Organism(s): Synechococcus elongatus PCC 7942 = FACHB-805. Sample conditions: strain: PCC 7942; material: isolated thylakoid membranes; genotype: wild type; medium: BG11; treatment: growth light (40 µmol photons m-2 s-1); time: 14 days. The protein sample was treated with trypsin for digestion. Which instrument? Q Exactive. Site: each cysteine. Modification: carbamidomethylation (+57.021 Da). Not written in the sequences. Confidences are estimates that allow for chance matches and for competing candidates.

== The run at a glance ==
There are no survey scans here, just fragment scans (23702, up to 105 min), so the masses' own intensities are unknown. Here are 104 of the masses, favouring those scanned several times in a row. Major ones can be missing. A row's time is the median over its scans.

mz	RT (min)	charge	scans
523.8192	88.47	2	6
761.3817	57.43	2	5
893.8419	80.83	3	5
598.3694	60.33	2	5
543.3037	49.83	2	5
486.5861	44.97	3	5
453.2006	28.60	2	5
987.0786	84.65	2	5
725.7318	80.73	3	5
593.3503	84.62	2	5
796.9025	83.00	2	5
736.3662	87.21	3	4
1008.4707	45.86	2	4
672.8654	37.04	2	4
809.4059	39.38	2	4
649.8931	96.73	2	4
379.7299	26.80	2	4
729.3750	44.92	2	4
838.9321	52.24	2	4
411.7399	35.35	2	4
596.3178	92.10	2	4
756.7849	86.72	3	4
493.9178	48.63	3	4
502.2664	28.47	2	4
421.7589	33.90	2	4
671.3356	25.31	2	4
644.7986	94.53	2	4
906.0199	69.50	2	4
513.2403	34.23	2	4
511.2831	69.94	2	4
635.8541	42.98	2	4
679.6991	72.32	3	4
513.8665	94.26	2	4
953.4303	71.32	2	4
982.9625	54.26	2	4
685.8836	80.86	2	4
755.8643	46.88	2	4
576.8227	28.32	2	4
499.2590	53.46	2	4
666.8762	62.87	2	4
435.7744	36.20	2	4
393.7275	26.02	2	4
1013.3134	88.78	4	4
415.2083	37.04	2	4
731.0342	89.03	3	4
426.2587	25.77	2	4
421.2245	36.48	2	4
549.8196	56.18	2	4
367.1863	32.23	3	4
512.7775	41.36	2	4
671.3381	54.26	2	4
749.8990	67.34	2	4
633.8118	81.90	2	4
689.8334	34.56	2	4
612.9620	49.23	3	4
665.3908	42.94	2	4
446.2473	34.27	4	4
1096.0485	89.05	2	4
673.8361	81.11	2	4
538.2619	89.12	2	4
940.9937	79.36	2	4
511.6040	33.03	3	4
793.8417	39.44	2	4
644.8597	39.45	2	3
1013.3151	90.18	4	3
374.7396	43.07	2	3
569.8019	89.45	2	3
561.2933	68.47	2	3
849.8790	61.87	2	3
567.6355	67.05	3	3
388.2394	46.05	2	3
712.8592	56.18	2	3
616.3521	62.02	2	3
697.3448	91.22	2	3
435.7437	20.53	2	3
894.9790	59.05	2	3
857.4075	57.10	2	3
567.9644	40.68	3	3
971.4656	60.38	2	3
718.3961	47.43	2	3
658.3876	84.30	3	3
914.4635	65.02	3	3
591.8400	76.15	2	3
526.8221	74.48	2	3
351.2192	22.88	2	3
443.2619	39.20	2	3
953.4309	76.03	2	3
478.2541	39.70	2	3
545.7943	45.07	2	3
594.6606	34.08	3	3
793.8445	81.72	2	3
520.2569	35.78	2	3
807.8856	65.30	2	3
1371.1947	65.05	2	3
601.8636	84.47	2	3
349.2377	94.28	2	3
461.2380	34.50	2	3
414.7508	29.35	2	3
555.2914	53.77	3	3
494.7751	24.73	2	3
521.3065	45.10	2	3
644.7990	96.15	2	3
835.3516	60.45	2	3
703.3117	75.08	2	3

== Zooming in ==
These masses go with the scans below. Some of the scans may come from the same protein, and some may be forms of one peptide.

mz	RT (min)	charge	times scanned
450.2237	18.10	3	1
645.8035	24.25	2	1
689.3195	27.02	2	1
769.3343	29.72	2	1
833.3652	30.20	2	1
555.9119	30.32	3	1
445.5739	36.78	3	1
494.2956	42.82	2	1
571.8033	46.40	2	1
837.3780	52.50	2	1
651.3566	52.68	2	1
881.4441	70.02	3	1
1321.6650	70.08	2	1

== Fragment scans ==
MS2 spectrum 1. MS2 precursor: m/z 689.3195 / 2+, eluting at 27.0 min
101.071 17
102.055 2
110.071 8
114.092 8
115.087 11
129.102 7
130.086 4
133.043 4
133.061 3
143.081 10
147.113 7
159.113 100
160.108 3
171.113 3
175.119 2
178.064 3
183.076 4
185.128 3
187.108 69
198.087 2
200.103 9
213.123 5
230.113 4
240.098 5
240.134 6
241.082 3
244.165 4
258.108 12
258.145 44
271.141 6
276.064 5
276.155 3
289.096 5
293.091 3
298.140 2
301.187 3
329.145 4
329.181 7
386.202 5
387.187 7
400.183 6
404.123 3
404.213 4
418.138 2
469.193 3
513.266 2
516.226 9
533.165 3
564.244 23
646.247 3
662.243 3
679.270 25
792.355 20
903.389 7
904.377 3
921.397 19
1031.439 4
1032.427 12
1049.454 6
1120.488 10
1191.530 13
Fragment ions: y1 147.113, y2 276.155, y3 404.213, y4 564.244, y5 679.270, y6 792.355, y7 921.397, y8 1049.454, y9 1120.488, y10 1191.530, b2 187.108, b3 258.145, b4 329.181, y1-18 129.102, y1-17 130.086, y3-18 386.202, y3-17 387.187, y5-17 662.243, y7-18 903.389, y7-17 904.377, y8-18 1031.439, y8-17 1032.427, y8-18(2+) 516.226, b3-18 240.134, a2 159.113, a4 301.187, int. AA-28 115.087, int. AA 143.081, int. VA 171.113, int. AQ 200.103, int. QE-28 230.113, int. QE-18 240.098, int. QE 258.108, int. AAQ 271.141, int. DC 276.064, int. CQ 289.096, int. AQE 329.145, int. AAQE 400.183, int. DCQ 404.123, int. CQE 418.138, int. DCQE 533.165, imm. Q 101.071, imm. E 102.055, imm. C(cam) 133.043
Hits: {"SVAAQEIDCQEK": "99%"}
Source protein: Lipoprotein (Synpcc7942_0820, Q31Q17)

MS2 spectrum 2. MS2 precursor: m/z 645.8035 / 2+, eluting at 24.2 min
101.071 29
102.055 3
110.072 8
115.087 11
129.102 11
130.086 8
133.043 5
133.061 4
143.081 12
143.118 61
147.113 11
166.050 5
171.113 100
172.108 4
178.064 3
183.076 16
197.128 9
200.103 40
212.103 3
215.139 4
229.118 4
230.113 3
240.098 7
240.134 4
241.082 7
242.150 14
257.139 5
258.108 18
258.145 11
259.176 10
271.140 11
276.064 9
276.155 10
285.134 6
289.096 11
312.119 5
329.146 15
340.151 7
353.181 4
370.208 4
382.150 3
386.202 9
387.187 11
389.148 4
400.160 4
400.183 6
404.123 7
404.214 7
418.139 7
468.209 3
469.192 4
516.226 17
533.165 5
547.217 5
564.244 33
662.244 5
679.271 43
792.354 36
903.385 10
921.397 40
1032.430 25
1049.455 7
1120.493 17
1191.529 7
Compared with scan 1, this peptide measures about 87.03 Da lighter. Recurring here: scan 1's y3, y4, y5, y6, y7, y8, y9 and y10. Shifted by that mass: scan 1's b3 to 171.113 (b2 here), b4 to 242.150 (b3 here).
Fragment ions: y1 147.113, y2 276.155, y3 404.214, y4 564.244, y5 679.271, y6 792.354, y7 921.397, y8 1049.455, y9 1120.493, y10 1191.529, b2 171.113, b3 242.150, b4 370.208, y1-18 129.102, y1-17 130.086, y2-18 258.145, y3-18 386.202, y3-17 387.187, y4-17 547.217, y5-17 662.244, y7-18 903.385, y8-17 1032.430, y8-18(2+) 516.226, b4-17 353.181, a2 143.118, int. AA-28 115.087, int. AA 143.081, int. AQ-28 172.108, int. AQ 200.103, int. ID 229.118, int. QE-28 230.113, int. QE-18 240.098, int. QE 258.108, int. AAQ 271.140, int. DC 276.064, int. CQ 289.096, int. AQE 329.146, int. IDC 389.148, int. AAQE 400.183, int. DCQ 404.123, int. CQE 418.139, int. DCQE 533.165, imm. Q 101.071, imm. E 102.055, imm. C(cam) 133.043
Hits: {"VAAQEIDCQEK": "99%"}
Source protein: Lipoprotein (Synpcc7942_0820, Q31Q17)

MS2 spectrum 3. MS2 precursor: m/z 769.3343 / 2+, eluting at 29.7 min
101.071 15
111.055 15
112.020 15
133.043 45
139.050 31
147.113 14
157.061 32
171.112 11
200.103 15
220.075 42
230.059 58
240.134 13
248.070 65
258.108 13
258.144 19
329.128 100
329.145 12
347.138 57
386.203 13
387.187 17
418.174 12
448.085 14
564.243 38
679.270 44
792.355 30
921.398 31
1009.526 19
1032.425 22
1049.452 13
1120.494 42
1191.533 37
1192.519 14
Against scan 1, the neutral mass is about 160.03 Da heavier. The peaks in common include that scan's y1, y4, y5, y6, y7, y8, y9 and y10. Shifted by that mass: that scan's b2 to 347.138 (b3 here), b3 to 418.174 (b4 here).
Fragment ions: y1 147.113, y4 564.243, y5 679.270, y6 792.355, y7 921.398, y8 1049.452, y9 1120.494, y10 1191.533, b2 248.070, b3 347.138, b4 418.174, y2-18 258.144, y3-18 386.203, y3-17 387.187, y8-17 1032.425, b2-18 230.059, b3-18 329.128, a1 133.043, a2 220.075, int. VA 171.112, int. AQ 200.103, int. QE 258.108, int. AQE 329.145, imm. Q 101.071
Hits: {"CSVAAQEIDCQEK": "99%"}
Source protein: Lipoprotein (Synpcc7942_0820, Q31Q17)

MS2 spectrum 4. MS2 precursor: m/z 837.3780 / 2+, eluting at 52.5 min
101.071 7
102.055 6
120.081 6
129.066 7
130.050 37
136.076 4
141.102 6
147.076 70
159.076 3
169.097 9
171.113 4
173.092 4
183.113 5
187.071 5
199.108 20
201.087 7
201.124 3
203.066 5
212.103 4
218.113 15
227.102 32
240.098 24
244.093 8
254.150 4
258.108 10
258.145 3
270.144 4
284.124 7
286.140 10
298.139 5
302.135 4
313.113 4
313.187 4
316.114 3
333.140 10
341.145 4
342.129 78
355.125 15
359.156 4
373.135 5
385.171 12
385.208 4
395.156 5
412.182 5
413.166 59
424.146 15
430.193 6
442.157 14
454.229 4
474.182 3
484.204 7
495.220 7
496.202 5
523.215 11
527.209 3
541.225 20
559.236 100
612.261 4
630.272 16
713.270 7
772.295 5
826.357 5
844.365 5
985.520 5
Fragment ions: y1 147.076, y2 218.113, y3 333.140, y6 630.272, b2 258.108, b3 373.135, b5 559.236, b8 844.365, y1-18 129.066, y1-17 130.050, y2-17 201.087, y3-17 316.114, y6-18 612.261, b2-18 240.098, b3-18 355.125, b4-18 442.157, b5-18 541.225, b7-18 713.270, b8-18 826.357, a1 102.055, int. AP-28 141.102, int. DA-28 159.076, int. AP 169.097, int. GI 171.113, int. TA 173.092, int. VT-18 183.113, int. DA 187.071, int. PE-28 199.108, int. VT 201.124, int. DS 203.066, int. PE 227.102, int. QD 244.093, int. TAP 270.144, int. DSV-18 284.124, int. DGI 286.140, int. APE 298.139, int. DSV 302.135, int. PED 342.129, int. SVDG 359.156, int. VDGI 385.208, int. APED 413.166, int. QDSV 430.193, imm. Q 101.071
Hits: {"EQDSVDGIVTAPEDAQ": "99%"}
Source protein: Lipoprotein (Synpcc7942_0820, Q31Q17)

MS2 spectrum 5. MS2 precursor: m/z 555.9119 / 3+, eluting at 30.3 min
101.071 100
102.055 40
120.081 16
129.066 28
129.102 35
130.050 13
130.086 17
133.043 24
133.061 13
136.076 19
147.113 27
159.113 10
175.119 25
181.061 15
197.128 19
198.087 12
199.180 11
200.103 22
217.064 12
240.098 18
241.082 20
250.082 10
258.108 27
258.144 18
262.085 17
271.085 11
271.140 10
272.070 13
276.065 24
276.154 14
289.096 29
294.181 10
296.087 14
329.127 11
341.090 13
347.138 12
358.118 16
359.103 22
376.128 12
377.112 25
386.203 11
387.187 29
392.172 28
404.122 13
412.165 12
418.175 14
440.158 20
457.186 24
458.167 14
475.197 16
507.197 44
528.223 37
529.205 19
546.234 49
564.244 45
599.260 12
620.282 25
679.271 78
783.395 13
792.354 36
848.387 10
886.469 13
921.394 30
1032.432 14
Compared with scan 3, the neutral mass is about 128.06 Da heavier. Shared peaks include that scan's y1, y4, y5, y6 and y7. Moved by the same mass: scan 3's b2 to 376.128 (b3 here), b3 to 475.197 (b4 here), b4 to 546.234 (b5 here).
Fragment ions: y1 147.113, y2 276.154, y4 564.244, y5 679.271, y6 792.354, y7 921.394, b2 289.096, b3 376.128, b4 475.197, b5 546.234, y1-18 129.102, y1-17 130.086, y2-18 258.144, y3-18 386.203, y3-17 387.187, y8-17 1032.432, b2-18 271.085, b2-17 272.070, b3-18 358.118, b3-17 359.103, b4-18 457.186, b4-17 458.167, b5-18 528.223, b5-17 529.205, b6-18 599.260, a1 101.071, int. AQ 200.103, int. QE-18 240.098, int. QE 258.108, int. AAQ 271.140, int. DC 276.065, int. CSV-18 329.127, int. CSV 347.138, int. DCQ 404.122, int. CSVA 418.175, imm. E 102.055, imm. C(cam) 133.043
Hits: {"QCSVAAQEIDCQEK": "99%"}
Source protein: Lipoprotein (Synpcc7942_0820, Q31Q17)

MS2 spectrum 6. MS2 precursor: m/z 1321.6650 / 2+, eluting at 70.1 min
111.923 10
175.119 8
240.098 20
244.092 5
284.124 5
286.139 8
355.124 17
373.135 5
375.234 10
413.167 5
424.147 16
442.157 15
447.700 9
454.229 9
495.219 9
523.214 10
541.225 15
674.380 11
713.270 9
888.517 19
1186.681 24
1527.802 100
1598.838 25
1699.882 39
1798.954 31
Against scan 4, this peptide measures about 968.57 Da heavier. Recurring here: scan 4's b3. Moved by the same mass: that scan's y2 to 1186.681 (y11 here), y6 to 1598.838 (y15 here).
Fragment ions: y1 175.119, y3 375.234, y6 674.380, y8 888.517, y11 1186.681, y14 1527.802, y15 1598.838, y16 1699.882, y17 1798.954, b3 373.135, b2-18 240.098, b3-18 355.124, b4-18 442.157, b5-18 541.225, b7-18 713.270, int. QD 244.092, int. DGI 286.139, int. APED 413.167
Hits: {"EQDSVDGIVTAPEDAQVTLAVESLR": "90%"}
Source protein: Lipoprotein (Synpcc7942_0820, Q31Q17)

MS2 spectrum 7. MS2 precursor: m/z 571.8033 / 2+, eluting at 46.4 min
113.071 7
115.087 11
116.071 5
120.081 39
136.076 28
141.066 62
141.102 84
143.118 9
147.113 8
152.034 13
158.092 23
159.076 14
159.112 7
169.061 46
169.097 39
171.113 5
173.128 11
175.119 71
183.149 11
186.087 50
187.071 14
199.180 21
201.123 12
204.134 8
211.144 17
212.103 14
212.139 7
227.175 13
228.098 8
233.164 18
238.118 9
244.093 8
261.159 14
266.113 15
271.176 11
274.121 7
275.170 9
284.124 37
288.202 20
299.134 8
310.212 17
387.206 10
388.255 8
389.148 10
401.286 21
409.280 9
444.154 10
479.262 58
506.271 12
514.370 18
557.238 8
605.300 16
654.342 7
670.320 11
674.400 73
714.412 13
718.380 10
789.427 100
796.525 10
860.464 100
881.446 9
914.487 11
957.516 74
Fragment ions: y1 175.119, y2 288.202, y3 401.286, y4 514.370, y5 674.400, y6 789.427, y7 860.464, y8 957.516, y8(2+) 479.262, b2 186.087, y2-17 271.176, b2-17 169.061, b3-17 266.113, a2 158.092, int. PA-28 141.102, int. AD-28 159.076, int. PA 169.097, int. AD 187.071, int. LL-28 199.180, int. NP 212.103, int. LL 227.175, int. CL 274.121, int. PAD 284.124, int. CLL 387.206, int. DCL 389.148, int. PADC 444.154, int. PADCL 557.238, int. PADCLL 670.320
Hits: {"ANPADCLLIR": "99%"}
Source protein: Lipoprotein (Synpcc7942_0820, Q31Q17)

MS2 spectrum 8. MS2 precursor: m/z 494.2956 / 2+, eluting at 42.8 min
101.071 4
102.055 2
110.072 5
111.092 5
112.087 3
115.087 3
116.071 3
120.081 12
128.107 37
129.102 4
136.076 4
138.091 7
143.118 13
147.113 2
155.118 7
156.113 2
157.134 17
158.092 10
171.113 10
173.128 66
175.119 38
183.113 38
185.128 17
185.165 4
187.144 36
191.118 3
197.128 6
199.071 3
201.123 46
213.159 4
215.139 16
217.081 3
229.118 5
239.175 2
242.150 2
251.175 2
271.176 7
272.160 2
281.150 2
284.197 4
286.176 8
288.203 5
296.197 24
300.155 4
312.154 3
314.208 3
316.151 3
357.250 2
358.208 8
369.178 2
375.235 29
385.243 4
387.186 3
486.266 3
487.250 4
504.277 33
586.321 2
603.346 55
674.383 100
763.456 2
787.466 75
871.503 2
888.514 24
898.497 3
Compared with scan 6, this peptide measures about 1654.74 Da lighter. Recurring here: that scan's y1, y3, y6 and y8.
Fragment ions: y1 175.119, y2 288.203, y3 375.235, y4 504.277, y5 603.346, y6 674.383, y7 787.466, y8 888.514, b2 201.123, b3 314.208, b4 385.243, y1-17 158.092, y2-17 271.176, y3-17 358.208, y4-18 486.266, y4-17 487.250, y5-17 586.321, b2-18 183.113, b3-18 296.197, a2 173.128, a4 357.250, int. AV-28 143.118, int. LA-28 157.134, int. AV 171.113, int. LA 185.128, int. TL-28 187.144, int. TL-18 197.128, int. ES-18 199.071, int. TL 215.139, int. ES 217.081, int. VE 229.118, int. LAV 284.197, int. TLA 286.176, int. AVE 300.155, int. VES 316.151, int. AVES 387.186, imm. E 102.055, imm. R-17 112.087
Hits: {"VTLAVESLR": "99%"}
Source protein: Lipoprotein (Synpcc7942_0820, Q31Q17)

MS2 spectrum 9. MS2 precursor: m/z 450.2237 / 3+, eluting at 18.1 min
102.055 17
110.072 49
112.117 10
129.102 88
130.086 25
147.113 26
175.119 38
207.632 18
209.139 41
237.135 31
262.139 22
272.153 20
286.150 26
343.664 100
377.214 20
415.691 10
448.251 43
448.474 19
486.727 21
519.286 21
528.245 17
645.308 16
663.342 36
Fragment ions: y1 175.119, y3 377.214, y4 448.251, y5 519.286, y7 663.342, b4(2+) 286.150, b5(2+) 343.664, b7(2+) 415.691, b9(2+) 486.727, b10-18(2+) 528.245, imm. E 102.055
Hits: {"RREEDGSAATTR": "99%"}
Source protein: Lipoprotein (Synpcc7942_0820, Q31Q17)

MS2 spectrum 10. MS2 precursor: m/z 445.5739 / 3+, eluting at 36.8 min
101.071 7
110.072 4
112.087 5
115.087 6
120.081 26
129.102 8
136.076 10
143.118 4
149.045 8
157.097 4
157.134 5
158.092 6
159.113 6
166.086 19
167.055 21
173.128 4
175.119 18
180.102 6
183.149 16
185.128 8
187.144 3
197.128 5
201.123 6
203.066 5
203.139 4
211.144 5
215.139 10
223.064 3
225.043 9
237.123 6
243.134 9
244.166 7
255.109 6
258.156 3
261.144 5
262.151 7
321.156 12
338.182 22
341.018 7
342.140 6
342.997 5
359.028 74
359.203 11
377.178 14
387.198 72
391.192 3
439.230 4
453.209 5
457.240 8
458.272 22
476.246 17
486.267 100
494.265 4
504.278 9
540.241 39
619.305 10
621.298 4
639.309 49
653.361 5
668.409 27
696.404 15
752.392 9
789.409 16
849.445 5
Fragment ions: no assignments
Hits: no reliable match

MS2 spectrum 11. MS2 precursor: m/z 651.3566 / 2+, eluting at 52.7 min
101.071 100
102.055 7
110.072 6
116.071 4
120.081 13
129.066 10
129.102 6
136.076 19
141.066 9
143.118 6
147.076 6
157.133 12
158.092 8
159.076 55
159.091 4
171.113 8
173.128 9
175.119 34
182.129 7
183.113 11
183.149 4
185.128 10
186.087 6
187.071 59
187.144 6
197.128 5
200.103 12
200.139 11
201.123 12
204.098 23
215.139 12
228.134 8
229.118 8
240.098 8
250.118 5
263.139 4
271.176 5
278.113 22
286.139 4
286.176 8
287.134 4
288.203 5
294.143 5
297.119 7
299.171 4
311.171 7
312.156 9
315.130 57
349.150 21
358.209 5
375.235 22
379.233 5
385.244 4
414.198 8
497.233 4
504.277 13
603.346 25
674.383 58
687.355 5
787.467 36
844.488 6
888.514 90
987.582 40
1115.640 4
Against scan 8, the neutral mass is about 314.12 Da heavier. The peaks in common include scan 8's y1, y2, y3, y4, y5, y6, y7 and y8.
Fragment ions: y1 175.119, y2 288.203, y3 375.235, y4 504.277, y5 603.346, y6 674.383, y7 787.467, y8 888.514, y9 987.582, y10 1115.640, b2 187.071, b3 315.130, b4 414.198, y1-17 158.092, y2-17 271.176, y3-17 358.209, b3-18 297.119, b5-18 497.233, a2 159.076, a3 287.134, int. AV-28 143.118, int. LA-28 157.133, int. AV 171.113, int. VT-28 173.128, int. VT-18 183.113, int. LA 185.128, int. TL-28 187.144, int. TL-18 197.128, int. AQ 200.103, int. QV-28 200.139, int. VT 201.123, int. TL 215.139, int. QV 228.134, int. VE 229.118, int. TLA 286.176, int. AQV 299.171, int. VTLA 385.244, imm. Q 101.071, imm. E 102.055
Hits: {"DAQVTLAVESLR": "99%"}
Source protein: Lipoprotein (Synpcc7942_0820, Q31Q17)

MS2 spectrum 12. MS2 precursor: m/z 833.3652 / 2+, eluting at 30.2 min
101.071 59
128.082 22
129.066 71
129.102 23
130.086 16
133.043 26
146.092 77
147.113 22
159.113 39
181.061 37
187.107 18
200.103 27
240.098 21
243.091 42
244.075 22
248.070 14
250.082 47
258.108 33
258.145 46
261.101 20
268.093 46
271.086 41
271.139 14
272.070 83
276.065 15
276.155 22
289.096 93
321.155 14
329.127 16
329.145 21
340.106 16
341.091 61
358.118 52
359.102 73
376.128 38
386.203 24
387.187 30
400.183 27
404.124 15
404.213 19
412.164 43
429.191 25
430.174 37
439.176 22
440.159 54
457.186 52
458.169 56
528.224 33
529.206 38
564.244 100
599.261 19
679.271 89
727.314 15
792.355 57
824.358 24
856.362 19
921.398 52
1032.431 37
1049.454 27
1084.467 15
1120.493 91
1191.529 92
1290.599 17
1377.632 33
The same neutral mass as scan 5, at another charge and at about the same time. Recurring here: that scan's b2, b3, y1, y2, y4, y5, y6 and y7.
Fragment ions: y1 147.113, y2 276.155, y3 404.213, y4 564.244, y5 679.271, y6 792.355, y7 921.398, y8 1049.454, y9 1120.493, y10 1191.529, y11 1290.599, y12 1377.632, b2 289.096, b3 376.128, y1-18 129.102, y1-17 130.086, y2-18 258.145, y3-18 386.203, y3-17 387.187, y8-17 1032.431, b2-18 271.086, b2-17 272.070, b3-18 358.118, b3-17 359.102, b4-18 457.186, b4-17 458.169, b5-18 528.224, b5-17 529.206, b6-18 599.261, b7-18 727.314, b8-18 856.362, b10-18 1084.467, a1 101.071, a2 261.101, parent-18(2+) 824.358, int. SV-28 159.113, int. SV 187.107, int. AQ 200.103, int. QE-18 240.098, int. CS 248.070, int. QE 258.108, int. AAQ 271.139, int. DC 276.065, int. AQE 329.145, int. AAQE 400.183, int. DCQ 404.124, imm. C(cam) 133.043
Hits: {"QCSVAAQEIDCQEK": "99%"}
Source protein: Lipoprotein (Synpcc7942_0820, Q31Q17)

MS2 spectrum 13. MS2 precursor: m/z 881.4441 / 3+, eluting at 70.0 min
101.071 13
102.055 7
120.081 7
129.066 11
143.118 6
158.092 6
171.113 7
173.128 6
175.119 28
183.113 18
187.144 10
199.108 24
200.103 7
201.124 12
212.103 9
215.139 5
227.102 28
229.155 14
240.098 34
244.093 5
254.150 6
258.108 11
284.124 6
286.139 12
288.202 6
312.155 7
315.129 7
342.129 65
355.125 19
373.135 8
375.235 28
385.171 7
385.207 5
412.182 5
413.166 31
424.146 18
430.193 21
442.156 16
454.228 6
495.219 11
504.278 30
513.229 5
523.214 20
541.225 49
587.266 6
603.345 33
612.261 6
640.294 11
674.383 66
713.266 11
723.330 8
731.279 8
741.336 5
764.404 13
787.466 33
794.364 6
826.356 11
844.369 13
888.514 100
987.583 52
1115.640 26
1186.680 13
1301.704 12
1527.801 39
Same neutral mass as scan 6, at another charge and at about the same time. The peaks in common include that scan's b3, y1, y3, y6, y8, y11 and y14.
Fragment ions: y1 175.119, y2 288.202, y3 375.235, y4 504.278, y5 603.345, y6 674.383, y7 787.466, y8 888.514, y9 987.583, y10 1115.640, y11 1186.680, y12 1301.704, y14 1527.801, y14(2+) 764.404, b2 258.108, b3 373.135, b7 731.279, b8 844.369, y1-17 158.092, b2-18 240.098, b3-18 355.125, b4-18 442.156, b5-18 541.225, b7-18 713.266, b8-18 826.356, a1 102.055, int. GI-28 143.118, int. GI 171.113, int. VT-28 173.128, int. VT-18 183.113, int. TL-28 187.144, int. PE-28 199.108, int. AQ 200.103, int. VT 201.124, int. TL 215.139, int. PE 227.102, int. QD 244.093, int. DGI 286.139, int. DAQ 315.129, int. PED 342.129, int. VDGI 385.207, int. APED 413.166, int. QDSV 430.193, int. PEDAQV 640.294, imm. Q 101.071
Hits: {"EQDSVDGIVTAPEDAQVTLAVESLR": "99%"}
Source protein: Lipoprotein (Synpcc7942_0820, Q31Q17)

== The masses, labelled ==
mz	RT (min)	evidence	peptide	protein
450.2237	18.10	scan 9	RREEDGSAATTR	Lipoprotein (Q31Q17)
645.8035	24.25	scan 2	VAAQEIDCQEK	Lipoprotein (Q31Q17)
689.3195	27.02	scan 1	SVAAQEIDCQEK	Lipoprotein (Q31Q17)
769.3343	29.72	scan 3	CSVAAQEIDCQEK	Lipoprotein (Q31Q17)
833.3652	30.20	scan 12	QCSVAAQEIDCQEK	Lipoprotein (Q31Q17)
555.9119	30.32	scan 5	QCSVAAQEIDCQEK	Lipoprotein (Q31Q17)
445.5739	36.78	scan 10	unassigned	-
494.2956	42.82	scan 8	VTLAVESLR	Lipoprotein (Q31Q17)
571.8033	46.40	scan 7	ANPADCLLIR	Lipoprotein (Q31Q17)
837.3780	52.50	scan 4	EQDSVDGIVTAPEDAQ	Lipoprotein (Q31Q17)
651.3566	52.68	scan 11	DAQVTLAVESLR	Lipoprotein (Q31Q17)
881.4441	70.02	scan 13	EQDSVDGIVTAPEDAQVTLAVESLR	Lipoprotein (Q31Q17)
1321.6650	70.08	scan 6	EQDSVDGIVTAPEDAQVTLAVESLR	Lipoprotein (Q31Q17)

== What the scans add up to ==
- Scans 1, 2, 3, 4, 5, 6, 7, 8, 9, 11, 12 and 13: 10 peptides of Lipoprotein (Synpcc7942_0820, Q31Q17). These scans cover residues 48-72, 78-87 and 113-138 of its 144 residues.